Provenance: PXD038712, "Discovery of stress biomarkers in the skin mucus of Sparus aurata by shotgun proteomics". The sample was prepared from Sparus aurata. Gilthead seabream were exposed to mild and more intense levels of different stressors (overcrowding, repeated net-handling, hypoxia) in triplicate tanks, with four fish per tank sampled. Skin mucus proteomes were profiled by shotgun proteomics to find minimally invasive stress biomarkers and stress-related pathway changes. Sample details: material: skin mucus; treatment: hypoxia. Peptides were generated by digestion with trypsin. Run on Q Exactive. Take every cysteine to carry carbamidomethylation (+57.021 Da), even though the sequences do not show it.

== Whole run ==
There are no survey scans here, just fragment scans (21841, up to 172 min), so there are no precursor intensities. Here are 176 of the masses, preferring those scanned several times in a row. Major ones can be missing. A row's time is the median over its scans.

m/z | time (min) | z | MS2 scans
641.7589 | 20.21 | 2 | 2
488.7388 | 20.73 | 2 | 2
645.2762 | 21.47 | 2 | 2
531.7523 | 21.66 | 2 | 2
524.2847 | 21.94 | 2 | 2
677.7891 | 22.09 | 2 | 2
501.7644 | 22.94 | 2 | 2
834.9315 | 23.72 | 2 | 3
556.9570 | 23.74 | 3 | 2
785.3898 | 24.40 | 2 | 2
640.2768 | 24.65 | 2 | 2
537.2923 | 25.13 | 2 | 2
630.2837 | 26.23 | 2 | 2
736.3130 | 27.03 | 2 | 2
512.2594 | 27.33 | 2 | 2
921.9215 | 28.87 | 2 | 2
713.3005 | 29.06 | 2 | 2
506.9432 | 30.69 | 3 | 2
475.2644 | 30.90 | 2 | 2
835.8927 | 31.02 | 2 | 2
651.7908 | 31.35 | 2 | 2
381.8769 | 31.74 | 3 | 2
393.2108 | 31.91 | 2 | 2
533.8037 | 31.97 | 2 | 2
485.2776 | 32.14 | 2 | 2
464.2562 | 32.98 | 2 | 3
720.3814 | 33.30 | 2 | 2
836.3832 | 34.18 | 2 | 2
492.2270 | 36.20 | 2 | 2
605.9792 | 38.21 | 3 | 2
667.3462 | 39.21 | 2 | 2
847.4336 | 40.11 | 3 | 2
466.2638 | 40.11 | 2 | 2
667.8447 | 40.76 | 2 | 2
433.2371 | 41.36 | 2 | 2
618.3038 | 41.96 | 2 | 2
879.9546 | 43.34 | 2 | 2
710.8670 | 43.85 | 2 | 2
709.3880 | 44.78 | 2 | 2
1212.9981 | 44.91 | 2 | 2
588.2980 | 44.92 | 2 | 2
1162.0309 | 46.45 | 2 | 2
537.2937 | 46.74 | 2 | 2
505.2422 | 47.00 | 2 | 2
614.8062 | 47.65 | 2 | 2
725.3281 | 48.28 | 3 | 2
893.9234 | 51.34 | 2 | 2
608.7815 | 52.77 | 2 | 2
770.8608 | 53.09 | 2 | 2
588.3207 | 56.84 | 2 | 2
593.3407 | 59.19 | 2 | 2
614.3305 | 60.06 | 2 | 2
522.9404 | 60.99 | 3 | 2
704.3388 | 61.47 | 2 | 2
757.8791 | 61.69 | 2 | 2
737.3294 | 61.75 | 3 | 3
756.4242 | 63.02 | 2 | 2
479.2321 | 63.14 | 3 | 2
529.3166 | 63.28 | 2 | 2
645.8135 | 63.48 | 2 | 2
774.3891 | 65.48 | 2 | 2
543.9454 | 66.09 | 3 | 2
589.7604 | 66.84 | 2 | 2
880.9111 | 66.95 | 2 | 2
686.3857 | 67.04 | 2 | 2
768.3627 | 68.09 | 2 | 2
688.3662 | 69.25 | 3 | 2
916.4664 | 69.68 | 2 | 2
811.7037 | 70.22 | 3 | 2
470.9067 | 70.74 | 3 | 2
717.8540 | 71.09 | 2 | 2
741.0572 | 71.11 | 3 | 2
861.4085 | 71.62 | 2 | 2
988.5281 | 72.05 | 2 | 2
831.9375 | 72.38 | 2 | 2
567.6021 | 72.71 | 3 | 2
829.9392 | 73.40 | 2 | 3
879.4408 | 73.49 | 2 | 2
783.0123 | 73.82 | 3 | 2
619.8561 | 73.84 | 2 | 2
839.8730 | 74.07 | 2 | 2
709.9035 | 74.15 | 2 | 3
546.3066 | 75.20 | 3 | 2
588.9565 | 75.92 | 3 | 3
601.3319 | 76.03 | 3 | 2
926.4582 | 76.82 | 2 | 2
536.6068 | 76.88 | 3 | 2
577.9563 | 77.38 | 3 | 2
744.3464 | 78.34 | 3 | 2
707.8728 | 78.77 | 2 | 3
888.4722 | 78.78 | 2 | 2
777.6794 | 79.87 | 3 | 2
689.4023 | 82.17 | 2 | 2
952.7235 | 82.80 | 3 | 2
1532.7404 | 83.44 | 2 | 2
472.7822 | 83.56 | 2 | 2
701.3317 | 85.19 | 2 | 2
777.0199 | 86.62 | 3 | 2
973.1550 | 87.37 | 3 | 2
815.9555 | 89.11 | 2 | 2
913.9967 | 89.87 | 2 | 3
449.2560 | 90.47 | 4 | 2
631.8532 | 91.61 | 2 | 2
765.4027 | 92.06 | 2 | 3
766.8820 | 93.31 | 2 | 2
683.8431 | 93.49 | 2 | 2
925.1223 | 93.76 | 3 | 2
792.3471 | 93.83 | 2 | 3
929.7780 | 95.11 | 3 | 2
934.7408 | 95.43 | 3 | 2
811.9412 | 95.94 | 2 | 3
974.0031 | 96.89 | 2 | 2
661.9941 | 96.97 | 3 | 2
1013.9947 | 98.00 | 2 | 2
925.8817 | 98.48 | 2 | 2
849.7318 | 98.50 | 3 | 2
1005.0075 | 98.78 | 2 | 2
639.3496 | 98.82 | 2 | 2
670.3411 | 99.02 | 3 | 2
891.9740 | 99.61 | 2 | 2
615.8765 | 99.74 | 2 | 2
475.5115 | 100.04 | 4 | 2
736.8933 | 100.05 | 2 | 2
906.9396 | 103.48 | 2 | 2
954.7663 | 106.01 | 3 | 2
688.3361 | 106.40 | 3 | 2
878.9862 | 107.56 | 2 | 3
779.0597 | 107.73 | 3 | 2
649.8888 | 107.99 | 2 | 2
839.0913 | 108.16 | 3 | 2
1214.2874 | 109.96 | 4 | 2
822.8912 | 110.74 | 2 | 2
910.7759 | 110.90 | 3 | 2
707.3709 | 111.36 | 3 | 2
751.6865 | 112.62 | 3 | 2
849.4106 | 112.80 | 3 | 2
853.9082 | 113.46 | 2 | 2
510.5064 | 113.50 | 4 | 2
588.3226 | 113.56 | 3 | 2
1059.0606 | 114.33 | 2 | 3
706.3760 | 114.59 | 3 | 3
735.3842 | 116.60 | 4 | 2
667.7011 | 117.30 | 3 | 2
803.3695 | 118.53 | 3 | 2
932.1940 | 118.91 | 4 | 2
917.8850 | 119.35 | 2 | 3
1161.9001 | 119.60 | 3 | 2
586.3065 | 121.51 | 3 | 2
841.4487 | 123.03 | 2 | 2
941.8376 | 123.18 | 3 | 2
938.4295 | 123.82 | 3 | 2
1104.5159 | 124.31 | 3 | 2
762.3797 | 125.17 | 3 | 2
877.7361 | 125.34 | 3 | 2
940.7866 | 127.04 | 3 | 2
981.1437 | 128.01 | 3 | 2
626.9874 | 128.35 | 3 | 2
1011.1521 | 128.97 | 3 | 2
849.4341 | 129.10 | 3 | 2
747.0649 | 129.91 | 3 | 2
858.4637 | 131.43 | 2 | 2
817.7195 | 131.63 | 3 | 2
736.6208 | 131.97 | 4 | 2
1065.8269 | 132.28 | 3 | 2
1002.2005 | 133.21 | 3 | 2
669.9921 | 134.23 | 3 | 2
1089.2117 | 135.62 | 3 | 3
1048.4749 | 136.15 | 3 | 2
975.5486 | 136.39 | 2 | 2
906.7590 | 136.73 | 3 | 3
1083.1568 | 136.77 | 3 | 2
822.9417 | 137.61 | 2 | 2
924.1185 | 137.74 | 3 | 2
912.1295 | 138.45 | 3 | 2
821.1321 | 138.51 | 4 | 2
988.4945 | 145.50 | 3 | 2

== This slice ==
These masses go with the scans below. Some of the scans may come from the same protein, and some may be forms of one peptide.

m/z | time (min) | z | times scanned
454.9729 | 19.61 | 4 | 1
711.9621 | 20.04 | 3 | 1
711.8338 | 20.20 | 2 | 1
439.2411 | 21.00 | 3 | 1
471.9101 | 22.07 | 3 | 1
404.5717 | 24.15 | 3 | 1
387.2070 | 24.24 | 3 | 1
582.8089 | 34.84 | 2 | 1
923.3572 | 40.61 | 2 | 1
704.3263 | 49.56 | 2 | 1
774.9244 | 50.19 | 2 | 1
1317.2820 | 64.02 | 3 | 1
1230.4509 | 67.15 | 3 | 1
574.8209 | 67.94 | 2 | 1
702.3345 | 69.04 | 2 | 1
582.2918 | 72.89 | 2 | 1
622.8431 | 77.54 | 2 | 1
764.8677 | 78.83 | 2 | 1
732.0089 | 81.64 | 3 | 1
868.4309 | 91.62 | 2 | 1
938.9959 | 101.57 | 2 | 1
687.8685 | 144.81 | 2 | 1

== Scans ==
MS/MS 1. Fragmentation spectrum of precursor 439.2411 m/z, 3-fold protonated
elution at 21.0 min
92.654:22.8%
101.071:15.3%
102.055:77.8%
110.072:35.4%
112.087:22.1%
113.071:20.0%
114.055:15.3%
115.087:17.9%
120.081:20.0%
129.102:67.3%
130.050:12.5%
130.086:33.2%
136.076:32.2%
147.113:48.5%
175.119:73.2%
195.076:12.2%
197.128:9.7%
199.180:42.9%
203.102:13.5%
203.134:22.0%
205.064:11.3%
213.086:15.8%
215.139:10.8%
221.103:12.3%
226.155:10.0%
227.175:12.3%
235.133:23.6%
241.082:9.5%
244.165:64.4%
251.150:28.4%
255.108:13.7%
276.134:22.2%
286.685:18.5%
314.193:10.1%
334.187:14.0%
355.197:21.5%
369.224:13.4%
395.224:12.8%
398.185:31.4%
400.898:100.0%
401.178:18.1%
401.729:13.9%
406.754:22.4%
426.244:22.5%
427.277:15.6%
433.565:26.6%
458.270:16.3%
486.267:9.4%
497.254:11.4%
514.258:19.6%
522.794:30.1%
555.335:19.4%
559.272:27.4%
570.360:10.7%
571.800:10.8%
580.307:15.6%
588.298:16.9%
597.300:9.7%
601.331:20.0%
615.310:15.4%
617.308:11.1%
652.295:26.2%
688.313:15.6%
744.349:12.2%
Match: DREITEQIRR
Estimated probability: 99%
Source protein: Uncharacterized LOC115571939 (LOC115571939, A0A671WYR0)
Peak annotations:
| m/z | ion |
|---|---|
| 101.07 | immonium Q |
| 102.06 | immonium E |
| 112.09 | immonium R-NH3 |
| 175.12 | y1 |
| 255.11 | b2-NH3 |
| 286.69 | y4++ |
| 314.19 | y2-NH3 |
| 400.90 | y9+++ |
| 401.18 | b3 |
| 401.73 | y6++ |
| 427.28 | y3-NH3 |
| 433.57 | precursor-NH3+++ |
| 458.27 | y7++ |
| 486.27 | a4 |
| 514.26 | b4 |
| 522.79 | y8++ |
| 555.34 | y4-NH3 |
| 597.30 | b5-H2O |
| 615.31 | b5 |
| 744.35 | b6 |

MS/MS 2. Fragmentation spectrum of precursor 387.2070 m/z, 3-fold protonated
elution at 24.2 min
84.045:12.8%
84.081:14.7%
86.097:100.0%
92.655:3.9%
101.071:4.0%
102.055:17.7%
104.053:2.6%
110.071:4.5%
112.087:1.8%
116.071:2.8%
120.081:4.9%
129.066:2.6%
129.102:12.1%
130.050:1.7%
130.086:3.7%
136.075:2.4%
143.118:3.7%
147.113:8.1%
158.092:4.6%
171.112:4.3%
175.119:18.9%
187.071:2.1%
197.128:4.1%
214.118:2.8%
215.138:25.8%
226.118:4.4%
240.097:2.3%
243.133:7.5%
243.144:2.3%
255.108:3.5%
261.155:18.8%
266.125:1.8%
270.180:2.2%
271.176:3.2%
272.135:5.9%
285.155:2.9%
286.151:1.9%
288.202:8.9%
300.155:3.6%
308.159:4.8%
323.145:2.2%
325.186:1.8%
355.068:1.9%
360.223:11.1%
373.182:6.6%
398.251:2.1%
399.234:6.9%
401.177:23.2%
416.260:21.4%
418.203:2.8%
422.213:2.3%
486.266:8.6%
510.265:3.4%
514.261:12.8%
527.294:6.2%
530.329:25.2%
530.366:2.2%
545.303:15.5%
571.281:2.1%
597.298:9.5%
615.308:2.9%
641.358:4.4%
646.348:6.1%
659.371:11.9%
Against scan 1, this peptide measures about 156.10 Da lighter. The peaks in common include scan 1's b3, b4, b5 and y1.
Match: DREITEQIR
Estimated probability: 99%
Source protein: Uncharacterized LOC115571939 (LOC115571939, A0A671WYR0)
Peak annotations:
| m/z | ion |
|---|---|
| 84.05 | immonium E-H2O |
| 86.10 | immonium L/I |
| 101.07 | immonium Q |
| 102.06 | immonium E |
| 112.09 | immonium R-NH3 |
| 158.09 | y1-NH3 |
| 175.12 | y1 |
| 197.13 | int IT-H2O |
| 215.14 | int IT |
| 243.13 | int EI |
| 255.11 | b2-NH3 |
| 271.18 | y2-NH3 |
| 272.14 | b2 |
| 286.15 | int RE |
| 288.20 | y2 |
| 308.16 | b5++ |
| 373.18 | a3 |
| 398.25 | y3-H2O |
| 399.23 | y3-NH3 |
| 401.18 | b3 |
| 416.26 | y3 |
| 486.27 | a4 |
| 514.26 | b4 |
| 527.29 | y4-H2O |
| 545.30 | y4 |
| 597.30 | b5-H2O |
| 615.31 | b5 |
| 646.35 | y5 |

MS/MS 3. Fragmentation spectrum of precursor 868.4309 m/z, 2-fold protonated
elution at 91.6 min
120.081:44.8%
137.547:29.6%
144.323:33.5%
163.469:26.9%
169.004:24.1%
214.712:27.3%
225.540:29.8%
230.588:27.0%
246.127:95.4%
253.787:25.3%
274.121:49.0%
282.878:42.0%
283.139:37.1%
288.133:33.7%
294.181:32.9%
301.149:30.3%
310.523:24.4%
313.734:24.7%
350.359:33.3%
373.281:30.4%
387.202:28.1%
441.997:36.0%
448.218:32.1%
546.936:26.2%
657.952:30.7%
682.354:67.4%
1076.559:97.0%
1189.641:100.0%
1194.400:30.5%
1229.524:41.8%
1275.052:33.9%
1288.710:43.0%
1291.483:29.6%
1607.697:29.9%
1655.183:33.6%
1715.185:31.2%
Match: unknown

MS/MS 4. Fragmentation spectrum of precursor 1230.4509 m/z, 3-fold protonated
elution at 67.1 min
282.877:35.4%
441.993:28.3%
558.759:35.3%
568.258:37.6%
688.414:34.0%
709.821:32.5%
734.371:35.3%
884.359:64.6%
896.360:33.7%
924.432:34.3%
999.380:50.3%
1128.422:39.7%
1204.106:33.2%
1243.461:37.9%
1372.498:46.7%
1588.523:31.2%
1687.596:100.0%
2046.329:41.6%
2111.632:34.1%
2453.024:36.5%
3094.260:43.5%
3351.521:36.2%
Match: SKNDSAEDFGSDEEDNDFGEEEDEDGGSDYEEK
Estimated probability: 60%
Alternatives: another sequence or form (confidence 40%)
Source protein: Nuclear casein kinase and cyclin-dependent kinase substrate 1a (NUCKS1, A0A671VQ58), if the peptide is right
Peak annotations:
| m/z | ion |
|---|---|
| 568.26 | y4 |
| 884.36 | y8 |
| 999.38 | y9 |
| 1128.42 | y10 |
| 1243.46 | y11 |
| 1372.50 | y12 |
| 1687.60 | y15 |

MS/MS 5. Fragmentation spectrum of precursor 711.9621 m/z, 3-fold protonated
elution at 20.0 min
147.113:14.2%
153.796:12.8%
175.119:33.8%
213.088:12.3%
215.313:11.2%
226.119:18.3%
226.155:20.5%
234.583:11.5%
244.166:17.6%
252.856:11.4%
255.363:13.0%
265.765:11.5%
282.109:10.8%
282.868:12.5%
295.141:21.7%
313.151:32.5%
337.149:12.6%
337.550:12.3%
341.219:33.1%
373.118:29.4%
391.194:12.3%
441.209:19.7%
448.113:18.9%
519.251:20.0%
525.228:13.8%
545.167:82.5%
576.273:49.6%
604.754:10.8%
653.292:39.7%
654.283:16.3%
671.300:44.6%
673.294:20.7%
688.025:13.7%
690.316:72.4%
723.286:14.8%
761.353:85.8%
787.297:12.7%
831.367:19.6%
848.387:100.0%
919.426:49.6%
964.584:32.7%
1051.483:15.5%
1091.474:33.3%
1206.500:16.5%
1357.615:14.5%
Match: AGPSQTEPCDGDASANGQSER
Estimated probability: 99%
Source protein: ubiquitinyl hydrolase 1 (USP11, A0A671YX24)
Peak annotations:
| m/z | ion |
|---|---|
| 175.12 | y1 |
| 226.12 | b3 |
| 295.14 | b4-H2O |
| 313.15 | b4 |
| 337.15 | y6-NH3++ |
| 373.12 | int PCD |
| 391.19 | y3 |
| 441.21 | b5 |
| 448.11 | int CDGD |
| 519.25 | y4 |
| 525.23 | b6-NH3 |
| 545.17 | int PCDGD |
| 576.27 | y5 |
| 653.29 | b7-H2O |
| 671.30 | b7 |
| 673.29 | y6-NH3 |
| 690.32 | y6 |
| 723.29 | y14-H2O++ |
| 761.35 | y7 |
| 831.37 | y8-NH3 |
| 848.39 | y8 |
| 919.43 | y9 |
| 1091.47 | y11 |
| 1206.50 | y12 |

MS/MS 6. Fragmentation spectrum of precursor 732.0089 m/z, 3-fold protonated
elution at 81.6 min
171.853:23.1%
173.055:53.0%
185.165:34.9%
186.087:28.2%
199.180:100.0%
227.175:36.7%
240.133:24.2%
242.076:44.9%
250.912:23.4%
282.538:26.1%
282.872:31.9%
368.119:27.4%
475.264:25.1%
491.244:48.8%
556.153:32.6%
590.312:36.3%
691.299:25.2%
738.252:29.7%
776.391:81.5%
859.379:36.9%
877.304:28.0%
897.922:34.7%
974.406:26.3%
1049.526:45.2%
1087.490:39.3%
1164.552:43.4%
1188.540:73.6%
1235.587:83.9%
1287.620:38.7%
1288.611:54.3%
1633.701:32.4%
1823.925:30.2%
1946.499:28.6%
Match: DGSSGGVAYIVTIDEHSTEEK
Estimated probability: 90%
Source protein: Proteasome subunit beta (PSMB9, A0A671XE06)
Peak annotations:
| m/z | ion |
|---|---|
| 173.06 | b2 |
| 242.08 | b3-H2O |
| 859.38 | y7 |
| 974.41 | y8 |
| 1087.49 | y9 |
| 1188.54 | y10 |

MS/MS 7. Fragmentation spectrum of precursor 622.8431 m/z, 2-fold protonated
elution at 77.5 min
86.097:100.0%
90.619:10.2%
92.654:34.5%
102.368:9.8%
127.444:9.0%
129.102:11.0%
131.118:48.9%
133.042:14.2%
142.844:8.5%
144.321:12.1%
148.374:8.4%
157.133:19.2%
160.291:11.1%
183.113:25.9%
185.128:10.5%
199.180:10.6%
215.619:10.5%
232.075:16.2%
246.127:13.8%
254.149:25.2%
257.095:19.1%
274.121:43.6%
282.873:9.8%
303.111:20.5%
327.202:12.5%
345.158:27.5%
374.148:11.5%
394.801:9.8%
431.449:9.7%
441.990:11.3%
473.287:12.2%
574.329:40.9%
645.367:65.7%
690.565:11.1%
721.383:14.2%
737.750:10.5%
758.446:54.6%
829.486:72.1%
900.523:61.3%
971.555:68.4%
Match: LCAAALATLANR
Estimated probability: 99%
Source protein: Phosphotransferase (LOC115594786, A0A671VAV2)
Peak annotations:
| m/z | ion |
|---|---|
| 86.10 | immonium L/I |
| 133.04 | immonium C(cam) |
| 157.13 | int AL-CO |
| 185.13 | int AL |
| 232.08 | int CA |
| 246.13 | a2 |
| 274.12 | b2 |
| 303.11 | int CAA |
| 327.20 | int AAAL |
| 345.16 | b3 |
| 374.15 | int CAAA |
| 473.29 | y4 |
| 574.33 | y5 |
| 645.37 | y6 |
| 758.45 | y7 |
| 829.49 | y8 |
| 900.52 | y9 |
| 971.56 | y10 |

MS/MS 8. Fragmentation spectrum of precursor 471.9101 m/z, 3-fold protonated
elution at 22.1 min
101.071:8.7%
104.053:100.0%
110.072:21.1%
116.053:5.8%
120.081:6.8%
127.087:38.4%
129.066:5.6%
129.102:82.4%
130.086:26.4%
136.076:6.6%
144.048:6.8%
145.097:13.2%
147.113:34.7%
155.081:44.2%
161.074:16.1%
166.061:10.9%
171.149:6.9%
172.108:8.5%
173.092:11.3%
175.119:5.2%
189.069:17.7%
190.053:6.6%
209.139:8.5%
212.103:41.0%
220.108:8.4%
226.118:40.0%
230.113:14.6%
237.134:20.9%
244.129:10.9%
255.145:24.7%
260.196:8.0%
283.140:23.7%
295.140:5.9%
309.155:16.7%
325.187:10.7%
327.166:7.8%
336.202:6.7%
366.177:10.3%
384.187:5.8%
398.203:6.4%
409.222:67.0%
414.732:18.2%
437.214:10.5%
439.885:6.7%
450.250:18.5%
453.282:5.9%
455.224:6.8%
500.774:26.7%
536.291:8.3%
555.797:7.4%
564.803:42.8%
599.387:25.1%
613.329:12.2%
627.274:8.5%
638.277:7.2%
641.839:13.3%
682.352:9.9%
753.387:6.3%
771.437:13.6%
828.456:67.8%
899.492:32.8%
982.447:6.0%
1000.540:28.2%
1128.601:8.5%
Match: MGPGATAGGDKPNLK
Estimated probability: 99%
Source protein: Ras-related protein Rab-1A-like (rab1ba, A0A671XS07)
Peak annotations:
| m/z | ion |
|---|---|
| 101.07 | int GA-CO |
| 104.05 | immonium M |
| 127.09 | int GP-CO |
| 129.07 | int GA |
| 129.10 | y1-H2O |
| 130.09 | y1-NH3 |
| 145.10 | int AT-CO |
| 147.11 | y1 |
| 155.08 | int GP |
| 161.07 | a2 |
| 173.09 | int AT |
| 189.07 | b2 |
| 212.10 | int PN |
| 226.12 | int PGA |
| 230.11 | int GAT |
| 244.13 | int DK |
| 260.20 | y2 |
| 283.14 | int GPGA |
| 325.19 | int PNL |
| 327.17 | int PGAT |
| 398.20 | int GDKP |
| 409.22 | y13+++ |
| 414.73 | y8++ |
| 450.25 | y9++ |
| 453.28 | y4-H2O |
| 455.22 | int DKPN |
| 500.77 | y10++ |
| 536.29 | y11++ |
| 555.80 | y12-H2O++ |
| 564.80 | y12++ |
| 599.39 | y5 |
| 613.33 | y13++ |
| 641.84 | y14++ |
| 771.44 | y7 |
| 828.46 | y8 |
| 899.49 | y9 |
| 1000.54 | y10 |
| 1128.60 | y12 |

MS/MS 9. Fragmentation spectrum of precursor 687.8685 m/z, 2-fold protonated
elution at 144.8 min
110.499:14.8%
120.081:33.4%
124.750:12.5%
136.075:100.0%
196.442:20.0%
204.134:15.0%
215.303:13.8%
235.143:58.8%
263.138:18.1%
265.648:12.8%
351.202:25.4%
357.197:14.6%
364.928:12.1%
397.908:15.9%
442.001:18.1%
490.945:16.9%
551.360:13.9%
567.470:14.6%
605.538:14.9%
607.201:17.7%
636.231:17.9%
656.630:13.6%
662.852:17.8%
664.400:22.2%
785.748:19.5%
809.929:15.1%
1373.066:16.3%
Match: YVFDSVLSIFGK
Estimated probability: 90%
Source protein: Uncharacterized LOC115571939 (LOC115571939, A0A671WYR0)
Peak annotations:
| m/z | ion |
|---|---|
| 120.08 | immonium F |
| 136.08 | immonium Y |
| 204.13 | y2 |
| 235.14 | a2 |
| 263.14 | b2 |
| 351.20 | y3 |
| 664.40 | y6 |

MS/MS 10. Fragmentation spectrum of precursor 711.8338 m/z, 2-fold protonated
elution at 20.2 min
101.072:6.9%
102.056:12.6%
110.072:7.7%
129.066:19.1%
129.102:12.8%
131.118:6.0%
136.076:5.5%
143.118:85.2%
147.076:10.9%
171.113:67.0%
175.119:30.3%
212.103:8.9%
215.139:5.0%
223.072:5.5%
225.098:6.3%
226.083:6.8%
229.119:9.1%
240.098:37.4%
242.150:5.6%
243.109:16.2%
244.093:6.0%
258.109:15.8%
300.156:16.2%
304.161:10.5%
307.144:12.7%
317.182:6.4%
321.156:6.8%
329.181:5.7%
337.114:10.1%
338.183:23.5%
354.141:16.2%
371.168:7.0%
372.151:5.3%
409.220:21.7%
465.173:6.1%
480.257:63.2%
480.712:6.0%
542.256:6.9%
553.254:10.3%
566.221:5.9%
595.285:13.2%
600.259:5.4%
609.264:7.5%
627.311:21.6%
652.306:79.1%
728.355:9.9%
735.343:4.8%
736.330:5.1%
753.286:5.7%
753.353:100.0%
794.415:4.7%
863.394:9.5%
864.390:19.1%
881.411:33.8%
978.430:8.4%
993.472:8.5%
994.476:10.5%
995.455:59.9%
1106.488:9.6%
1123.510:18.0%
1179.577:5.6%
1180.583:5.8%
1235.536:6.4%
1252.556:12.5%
Match: AVEQNQTGDAAYR
Estimated probability: 99%
Source protein: Enoyl CoA hydratase domain containing 2 (ECHDC2, A0A671VB09)
Peak annotations:
| m/z | ion |
|---|---|
| 101.07 | immonium Q |
| 102.06 | immonium E |
| 136.08 | immonium Y |
| 143.12 | a2 |
| 171.11 | b2 |
| 175.12 | y1 |
| 229.12 | int VE |
| 240.10 | int EQ-H2O |
| 243.11 | int QN |
| 244.09 | int GDA |
| 258.11 | int EQ |
| 300.16 | b3 |
| 321.16 | y2-NH3 |
| 338.18 | y2 |
| 354.14 | int EQN-H2O |
| 371.17 | int QNQ |
| 372.15 | int EQN |
| 409.22 | y3 |
| 480.26 | y4 |
| 542.26 | b5 |
| 553.25 | y10-H2O++ |
| 595.29 | y5 |
| 652.31 | y6 |
| 735.34 | y7-H2O |
| 736.33 | y7-NH3 |
| 753.35 | y7 |
| 863.39 | y8-H2O |
| 864.39 | y8-NH3 |
| 881.41 | y8 |
| 978.43 | y9-NH3 |
| 995.46 | y9 |
| 1106.49 | y10-NH3 |
| 1123.51 | y10 |
| 1235.54 | y11-NH3 |
| 1252.56 | y11 |

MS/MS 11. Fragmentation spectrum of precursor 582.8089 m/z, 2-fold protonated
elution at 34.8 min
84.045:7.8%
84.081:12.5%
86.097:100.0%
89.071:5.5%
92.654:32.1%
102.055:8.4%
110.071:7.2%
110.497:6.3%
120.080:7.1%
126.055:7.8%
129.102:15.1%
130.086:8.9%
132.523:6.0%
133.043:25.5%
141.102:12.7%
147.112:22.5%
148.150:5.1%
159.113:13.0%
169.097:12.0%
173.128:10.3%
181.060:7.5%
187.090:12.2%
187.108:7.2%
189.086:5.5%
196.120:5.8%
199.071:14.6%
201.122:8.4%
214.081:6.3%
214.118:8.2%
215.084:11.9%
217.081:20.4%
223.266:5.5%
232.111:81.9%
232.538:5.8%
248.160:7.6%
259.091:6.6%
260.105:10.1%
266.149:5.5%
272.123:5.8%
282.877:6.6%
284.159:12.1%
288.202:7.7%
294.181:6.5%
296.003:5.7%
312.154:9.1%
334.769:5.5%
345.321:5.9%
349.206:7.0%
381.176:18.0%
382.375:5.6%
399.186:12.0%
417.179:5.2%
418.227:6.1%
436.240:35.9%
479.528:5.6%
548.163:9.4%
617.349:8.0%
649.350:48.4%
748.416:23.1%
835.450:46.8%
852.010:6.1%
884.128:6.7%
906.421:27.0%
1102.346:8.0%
Match: ESISVNVSTTK
Estimated probability: 99%
Source protein: Uncharacterized LOC115571939 (LOC115571939, A0A671WYR0)
Peak annotations:
| m/z | ion |
|---|---|
| 84.05 | immonium E-H2O |
| 84.08 | immonium K-NH3 |
| 86.10 | immonium L/I |
| 102.06 | a1 |
| 129.10 | y1-H2O |
| 130.09 | y1-NH3 |
| 147.11 | y1 |
| 159.11 | int SV-CO |
| 169.10 | int SV-H2O |
| 173.13 | int SI-CO |
| 187.11 | int SV |
| 189.09 | a2 |
| 199.07 | b2-H2O |
| 201.12 | int SI |
| 214.12 | int VN |
| 217.08 | b2 |
| 248.16 | y2 |
| 312.15 | b3-H2O |
| 349.21 | y3 |
| 399.19 | b4-H2O |
| 418.23 | y8++ |
| 436.24 | y4 |
| 649.35 | y6 |
| 748.42 | y7 |
| 835.45 | y8 |

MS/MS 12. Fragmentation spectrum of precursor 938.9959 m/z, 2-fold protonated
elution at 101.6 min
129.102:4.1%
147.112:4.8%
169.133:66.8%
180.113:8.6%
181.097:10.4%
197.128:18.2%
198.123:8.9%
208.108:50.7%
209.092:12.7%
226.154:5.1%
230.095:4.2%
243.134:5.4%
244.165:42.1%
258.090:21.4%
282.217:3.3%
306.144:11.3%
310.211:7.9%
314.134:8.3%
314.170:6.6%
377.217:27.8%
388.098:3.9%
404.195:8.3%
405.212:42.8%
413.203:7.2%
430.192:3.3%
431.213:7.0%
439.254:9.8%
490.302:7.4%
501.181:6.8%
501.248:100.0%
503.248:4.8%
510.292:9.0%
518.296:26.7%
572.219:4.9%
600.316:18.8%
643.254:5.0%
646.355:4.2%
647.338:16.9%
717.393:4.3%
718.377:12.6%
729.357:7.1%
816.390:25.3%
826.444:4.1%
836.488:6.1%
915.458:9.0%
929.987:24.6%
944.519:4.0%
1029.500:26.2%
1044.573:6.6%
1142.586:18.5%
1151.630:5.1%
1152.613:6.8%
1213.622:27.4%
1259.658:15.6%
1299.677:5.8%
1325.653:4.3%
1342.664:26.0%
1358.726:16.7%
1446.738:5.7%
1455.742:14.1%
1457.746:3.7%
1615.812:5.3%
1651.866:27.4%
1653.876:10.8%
Match: QPPVLEAINVSEVPCPK
Estimated probability: 99%
Source protein: Uncharacterized LOC115571939 (LOC115571939, A0A671WYR0)
Peak annotations:
| m/z | ion |
|---|---|
| 129.10 | y1-H2O |
| 147.11 | y1 |
| 169.13 | int PV-CO |
| 197.13 | int PV |
| 198.12 | a2 |
| 208.11 | b2-H2O |
| 209.09 | b2-NH3 |
| 226.15 | y2-H2O |
| 230.10 | int PC-CO |
| 243.13 | int LE |
| 244.17 | y2 |
| 258.09 | int PC |
| 306.14 | b3-NH3 |
| 310.21 | int PVL |
| 314.17 | int LEA |
| 404.20 | y3 |
| 405.21 | b4-NH3 |
| 413.20 | int SEVP |
| 430.19 | int NVSE |
| 439.25 | int PVLE |
| 501.25 | y4 |
| 510.29 | int PVLEA |
| 518.30 | b5-NH3 |
| 600.32 | y5 |
| 646.36 | b6-H2O |
| 647.34 | b6-NH3 |
| 717.39 | b7-H2O |
| 718.38 | b7-NH3 |
| 729.36 | y6 |
| 816.39 | y7 |
| 826.44 | y15++ |
| 915.46 | y8 |
| 929.99 | precursor-H2O++ |
| 944.52 | b9-H2O |
| 1029.50 | y9 |
| 1044.57 | b10-NH3 |
| 1142.59 | y10 |
| 1213.62 | y11 |
| 1259.66 | b12-H2O |
| 1342.66 | y12 |
| 1358.73 | b13-H2O |
| 1455.74 | y13 |
| 1615.81 | b15-H2O |
| 1651.87 | y15 |

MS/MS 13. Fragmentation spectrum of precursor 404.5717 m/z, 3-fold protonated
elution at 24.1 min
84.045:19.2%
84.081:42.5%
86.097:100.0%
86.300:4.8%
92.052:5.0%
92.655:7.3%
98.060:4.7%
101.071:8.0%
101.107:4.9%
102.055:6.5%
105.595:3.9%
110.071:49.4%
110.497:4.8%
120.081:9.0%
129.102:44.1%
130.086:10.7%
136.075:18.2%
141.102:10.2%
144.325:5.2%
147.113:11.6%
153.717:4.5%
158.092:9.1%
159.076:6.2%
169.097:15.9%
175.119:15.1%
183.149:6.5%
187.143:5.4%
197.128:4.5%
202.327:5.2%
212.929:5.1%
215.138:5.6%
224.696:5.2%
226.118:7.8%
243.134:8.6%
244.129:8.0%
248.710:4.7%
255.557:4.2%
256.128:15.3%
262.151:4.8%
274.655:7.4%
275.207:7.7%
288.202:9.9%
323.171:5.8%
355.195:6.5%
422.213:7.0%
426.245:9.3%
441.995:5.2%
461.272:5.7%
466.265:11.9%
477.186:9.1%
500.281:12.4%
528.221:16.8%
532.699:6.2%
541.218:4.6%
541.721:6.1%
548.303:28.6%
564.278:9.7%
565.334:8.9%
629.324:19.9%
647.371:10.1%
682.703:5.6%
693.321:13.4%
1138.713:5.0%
Match: VPASPLVSADKK
Estimated probability: 99%
Source protein: MAP/microtubule affinity-regulating kinase 3 (MARK2, A0A671TQI2)
Peak annotations:
| m/z | ion |
|---|---|
| 84.08 | immonium K-NH3 |
| 86.10 | immonium L/I |
| 101.11 | immonium K |
| 129.10 | y1-H2O |
| 130.09 | y1-NH3 |
| 147.11 | y1 |
| 197.13 | b2 |
| 256.13 | int PAS |
| 274.66 | y5++ |
| 275.21 | y2 |
| 355.20 | b4 |
| 461.27 | y4 |
| 466.27 | int PASPL |
| 548.30 | y5 |
| 565.33 | b6 |
| 647.37 | y6 |

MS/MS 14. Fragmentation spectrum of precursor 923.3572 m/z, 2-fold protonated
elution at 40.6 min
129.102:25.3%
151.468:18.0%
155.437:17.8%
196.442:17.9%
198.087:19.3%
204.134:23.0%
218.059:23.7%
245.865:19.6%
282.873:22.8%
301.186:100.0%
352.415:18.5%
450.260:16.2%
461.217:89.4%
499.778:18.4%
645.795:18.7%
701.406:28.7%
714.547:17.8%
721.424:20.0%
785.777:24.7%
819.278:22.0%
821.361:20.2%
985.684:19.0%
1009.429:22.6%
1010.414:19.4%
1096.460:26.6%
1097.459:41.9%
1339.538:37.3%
Match: GCASMDQSGMCTVCPGK
Estimated probability: 99%
Source protein: Uncharacterized LOC115571939 (LOC115571939, A0A671WYR0)
Peak annotations:
| m/z | ion |
|---|---|
| 129.10 | y1-H2O |
| 204.13 | y2 |
| 218.06 | b2 |
| 301.19 | y3 |
| 461.22 | y4 |
| 819.28 | b8-H2O |
| 821.36 | y7 |
| 1009.43 | y9 |
| 1096.46 | y10 |
| 1339.54 | y12 |

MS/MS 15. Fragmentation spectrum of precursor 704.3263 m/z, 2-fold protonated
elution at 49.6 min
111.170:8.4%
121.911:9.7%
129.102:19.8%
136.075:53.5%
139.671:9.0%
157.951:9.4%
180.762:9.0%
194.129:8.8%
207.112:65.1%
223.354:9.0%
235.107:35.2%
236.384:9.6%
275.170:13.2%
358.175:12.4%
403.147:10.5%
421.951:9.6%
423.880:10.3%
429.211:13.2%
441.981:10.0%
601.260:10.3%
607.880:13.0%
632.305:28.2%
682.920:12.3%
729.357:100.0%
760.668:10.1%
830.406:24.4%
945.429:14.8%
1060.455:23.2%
Match: AYIDDTPPEQMK
Estimated probability: 99%
Source protein: Bifunctional glutamate/proline--tRNA ligase (EPRS1, A0A671YUF6)
Peak annotations:
| m/z | ion |
|---|---|
| 129.10 | y1-H2O |
| 136.08 | immonium Y |
| 207.11 | a2 |
| 235.11 | b2 |
| 632.31 | y5 |
| 729.36 | y6 |
| 830.41 | y7 |
| 945.43 | y8 |
| 1060.46 | y9 |

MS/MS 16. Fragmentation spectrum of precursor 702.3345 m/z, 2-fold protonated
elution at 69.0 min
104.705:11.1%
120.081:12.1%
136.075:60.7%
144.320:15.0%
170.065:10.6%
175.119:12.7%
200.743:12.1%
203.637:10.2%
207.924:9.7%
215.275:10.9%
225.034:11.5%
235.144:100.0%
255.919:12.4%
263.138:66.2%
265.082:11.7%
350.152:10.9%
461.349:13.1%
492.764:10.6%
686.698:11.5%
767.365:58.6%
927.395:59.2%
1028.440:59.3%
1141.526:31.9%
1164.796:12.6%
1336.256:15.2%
Match: YVLTCGGLYSDR
Estimated probability: 90%
Source protein: L-2-hydroxyglutarate dehydrogenase, mitochondrial (L2HGDH, A0A671X3U8)
Peak annotations:
| m/z | ion |
|---|---|
| 136.08 | immonium Y |
| 175.12 | y1 |
| 235.14 | a2 |
| 263.14 | b2 |
| 767.37 | y7 |
| 927.40 | y8 |
| 1028.44 | y9 |
| 1141.53 | y10 |

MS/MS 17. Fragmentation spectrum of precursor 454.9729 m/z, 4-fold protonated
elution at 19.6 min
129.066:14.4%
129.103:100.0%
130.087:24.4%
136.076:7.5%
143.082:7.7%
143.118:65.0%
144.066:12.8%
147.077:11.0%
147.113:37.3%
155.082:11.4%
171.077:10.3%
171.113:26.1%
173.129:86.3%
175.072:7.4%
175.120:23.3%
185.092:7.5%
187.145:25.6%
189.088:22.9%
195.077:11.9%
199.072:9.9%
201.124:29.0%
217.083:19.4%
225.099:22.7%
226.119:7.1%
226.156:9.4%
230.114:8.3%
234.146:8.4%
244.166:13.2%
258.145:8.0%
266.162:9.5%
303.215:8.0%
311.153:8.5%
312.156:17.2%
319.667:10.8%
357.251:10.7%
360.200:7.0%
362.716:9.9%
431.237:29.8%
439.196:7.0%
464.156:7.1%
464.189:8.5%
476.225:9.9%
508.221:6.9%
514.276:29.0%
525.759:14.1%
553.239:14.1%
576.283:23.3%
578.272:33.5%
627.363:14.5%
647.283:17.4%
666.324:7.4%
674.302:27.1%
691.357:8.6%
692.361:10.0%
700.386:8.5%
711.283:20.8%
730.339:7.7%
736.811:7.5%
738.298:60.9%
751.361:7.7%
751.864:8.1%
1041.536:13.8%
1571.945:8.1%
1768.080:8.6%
Match: VSHDNLTVERDETSSK
Estimated probability: 90%
Source protein: E3 ubiquitin-protein ligase Midline-1 (MID1, A0A671TMY2)
Peak annotations:
| m/z | ion |
|---|---|
| 129.10 | y1-H2O |
| 130.09 | y1-NH3 |
| 147.11 | y1 |
| 234.15 | y2 |
| 439.20 | b4 |
| 476.23 | y8++ |
| 525.76 | y9++ |
| 553.24 | b5 |
| 666.32 | b6 |

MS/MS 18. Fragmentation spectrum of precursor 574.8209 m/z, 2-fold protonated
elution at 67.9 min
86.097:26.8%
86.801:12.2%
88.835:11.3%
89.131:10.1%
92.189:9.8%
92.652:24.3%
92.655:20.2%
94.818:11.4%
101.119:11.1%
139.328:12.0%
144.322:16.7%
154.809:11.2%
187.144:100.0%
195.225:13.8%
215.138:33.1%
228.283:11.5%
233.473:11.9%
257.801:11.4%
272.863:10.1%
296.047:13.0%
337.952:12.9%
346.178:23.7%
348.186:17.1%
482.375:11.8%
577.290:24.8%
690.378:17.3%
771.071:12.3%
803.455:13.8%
Match: TIMLLGATGSGK
Estimated probability: 90%
Source protein: Uncharacterized LOC115571939 (LOC115571939, A0A671WYR0)
Peak annotations:
| m/z | ion |
|---|---|
| 86.10 | immonium L/I |
| 187.14 | a2 |
| 215.14 | b2 |
| 346.18 | b3 |
| 348.19 | y4 |
| 577.29 | y7 |
| 690.38 | y8 |
| 803.46 | y9 |

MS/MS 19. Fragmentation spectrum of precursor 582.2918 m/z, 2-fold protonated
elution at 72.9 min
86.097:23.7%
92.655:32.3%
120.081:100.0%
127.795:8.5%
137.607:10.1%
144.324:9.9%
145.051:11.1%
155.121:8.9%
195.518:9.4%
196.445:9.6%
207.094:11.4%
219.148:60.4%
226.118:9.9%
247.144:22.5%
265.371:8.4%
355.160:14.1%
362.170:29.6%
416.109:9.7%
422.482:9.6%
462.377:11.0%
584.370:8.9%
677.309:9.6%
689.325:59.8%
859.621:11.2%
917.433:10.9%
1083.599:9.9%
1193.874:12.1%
Match: FVDLPGAEMGK
Estimated probability: 90%
Source protein: Bifunctional glutamate/proline--tRNA ligase (EPRS1, A0A671YUF6)
Peak annotations:
| m/z | ion |
|---|---|
| 86.10 | immonium L/I |
| 120.08 | immonium F |
| 219.15 | a2 |
| 226.12 | int PGA |
| 247.14 | b2 |
| 355.16 | int PGAE |
| 362.17 | b3 |
| 689.33 | y7 |
| 917.43 | y9 |

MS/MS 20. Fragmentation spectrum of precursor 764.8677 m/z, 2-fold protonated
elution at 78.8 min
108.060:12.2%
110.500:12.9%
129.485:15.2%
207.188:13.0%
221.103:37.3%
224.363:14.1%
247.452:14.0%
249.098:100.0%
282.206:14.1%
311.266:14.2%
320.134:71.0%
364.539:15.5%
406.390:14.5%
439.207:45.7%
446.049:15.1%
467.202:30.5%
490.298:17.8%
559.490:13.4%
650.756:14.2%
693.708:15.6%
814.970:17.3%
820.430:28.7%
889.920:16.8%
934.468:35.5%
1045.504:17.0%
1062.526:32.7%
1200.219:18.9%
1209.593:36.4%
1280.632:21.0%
Match: (-17.03)-QHAFQNSWGITTR
Estimated probability: 99%
Source protein: Bifunctional glutamate/proline--tRNA ligase (EPRS1, A0A671YUF6)
Peak annotations:
| m/z | ion |
|---|---|
| 221.10 | a2 |
| 249.10 | b2 |
| 320.13 | b3 |
| 439.21 | a4 |
| 467.20 | b4 |
| 490.30 | y4 |
| 820.43 | y7 |
| 934.47 | y8 |
| 1045.50 | y9-NH3 |
| 1062.53 | y9 |
| 1209.59 | y10 |
| 1280.63 | y11 |

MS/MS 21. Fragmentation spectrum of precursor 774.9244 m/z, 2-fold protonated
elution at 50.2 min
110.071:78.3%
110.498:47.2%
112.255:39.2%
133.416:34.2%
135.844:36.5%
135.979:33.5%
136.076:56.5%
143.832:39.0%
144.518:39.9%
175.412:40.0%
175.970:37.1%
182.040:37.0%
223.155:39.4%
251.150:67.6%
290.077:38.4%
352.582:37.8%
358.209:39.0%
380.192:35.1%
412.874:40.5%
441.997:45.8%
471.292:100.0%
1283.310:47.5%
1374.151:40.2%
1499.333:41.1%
Match: HLETAVEGLQPQVK
Estimated probability: 60%
Alternatives: another sequence or form (confidence 40%)
Source protein: Uncharacterized LOC115571939 (LOC115571939, A0A671WYR0), if the peptide is right
Peak annotations:
| m/z | ion |
|---|---|
| 110.07 | immonium H |
| 223.16 | a2 |
| 251.15 | b2 |
| 380.19 | b3 |
| 471.29 | y4 |

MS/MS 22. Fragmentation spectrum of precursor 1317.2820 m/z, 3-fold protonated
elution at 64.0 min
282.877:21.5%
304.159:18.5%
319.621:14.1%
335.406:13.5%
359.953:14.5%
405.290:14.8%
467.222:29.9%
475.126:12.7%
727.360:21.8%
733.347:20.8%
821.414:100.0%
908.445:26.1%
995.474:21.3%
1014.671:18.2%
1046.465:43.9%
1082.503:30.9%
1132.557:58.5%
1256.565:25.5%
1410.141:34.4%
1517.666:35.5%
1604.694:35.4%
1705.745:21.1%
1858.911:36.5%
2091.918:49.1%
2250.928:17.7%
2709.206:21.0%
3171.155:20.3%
Match: LTGQDYKPGTAPPISSSSAPSTTTSSSSSSSSSPSGLYER
Estimated probability: 90%
Source protein: Bifunctional glutamate/proline--tRNA ligase (EPRS1, A0A671YUF6)
Peak annotations:
| m/z | ion |
|---|---|
| 304.16 | y2 |
| 467.22 | y3 |
| 821.41 | y7 |
| 908.45 | y8 |
| 995.47 | y9 |
| 1046.47 | y21++ |
| 1082.50 | y10 |
| 1132.56 | b11 |
| 1256.57 | y12 |
| 1517.67 | y15 |
| 1604.69 | y16 |
| 1705.75 | y17 |
| 1858.91 | b19 |
| 2091.92 | y21 |

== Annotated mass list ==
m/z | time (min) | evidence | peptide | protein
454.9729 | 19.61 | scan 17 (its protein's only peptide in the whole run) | VSHDNLTVERDETSSK | MID1 (rests on one peptide)
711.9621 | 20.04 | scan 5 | AGPSQTEPCDGDASANGQSER | USP11
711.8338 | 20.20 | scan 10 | AVEQNQTGDAAYR | ECHDC2
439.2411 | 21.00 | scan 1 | DREITEQIRR | Uncharacterized LOC115571939 (A0A671WYR0)
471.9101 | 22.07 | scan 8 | MGPGATAGGDKPNLK | rab1ba
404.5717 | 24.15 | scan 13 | VPASPLVSADKK | MARK2
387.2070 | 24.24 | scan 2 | DREITEQIR | Uncharacterized LOC115571939 (A0A671WYR0)
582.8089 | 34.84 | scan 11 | ESISVNVSTTK | Uncharacterized LOC115571939 (A0A671WYR0)
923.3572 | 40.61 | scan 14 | GCASMDQSGMCTVCPGK | Uncharacterized LOC115571939 (A0A671WYR0)
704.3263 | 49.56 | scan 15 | AYIDDTPPEQMK | EPRS1
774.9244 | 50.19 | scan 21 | HLETAVEGLQPQVK (uncertain) | Uncharacterized LOC115571939 (A0A671WYR0), if the peptide is right
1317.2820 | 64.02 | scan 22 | LTGQDYKPGTAPPISSSSAPSTTTSSSSSSSSSPSGLYER | EPRS1
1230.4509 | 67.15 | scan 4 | SKNDSAEDFGSDEEDNDFGEEEDEDGGSDYEEK (uncertain) | NUCKS1, if the peptide is right
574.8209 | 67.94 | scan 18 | TIMLLGATGSGK | Uncharacterized LOC115571939 (A0A671WYR0)
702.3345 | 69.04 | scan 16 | YVLTCGGLYSDR | L2HGDH
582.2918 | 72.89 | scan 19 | FVDLPGAEMGK | EPRS1
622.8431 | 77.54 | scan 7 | LCAAALATLANR | Phosphotransferase (A0A671VAV2)
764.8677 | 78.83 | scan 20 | (-17.03)-QHAFQNSWGITTR | EPRS1
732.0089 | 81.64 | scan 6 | DGSSGGVAYIVTIDEHSTEEK | PSMB9
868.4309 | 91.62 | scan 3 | no label | -
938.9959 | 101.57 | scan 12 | QPPVLEAINVSEVPCPK | Uncharacterized LOC115571939 (A0A671WYR0)
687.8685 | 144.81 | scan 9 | YVFDSVLSIFGK | Uncharacterized LOC115571939 (A0A671WYR0)

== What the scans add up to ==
- Scans 1, 2, 9, 11, 12, 14 and 18: 7 peptides of Uncharacterized LOC115571939 (LOC115571939, A0A671WYR0). These scans cover residues 695-705, 759-770, 845-854, 885-896, 913-929 and 1094-1110 of its 1270 residues. Scan 21 may belong here too.
- Scans 15, 19, 20 and 22: 4 peptides of Bifunctional glutamate/proline--tRNA ligase (EPRS1, A0A671YUF6). These scans cover residues 185-195, 287-298, 873-912 and 1429-1441 of its 1675 residues.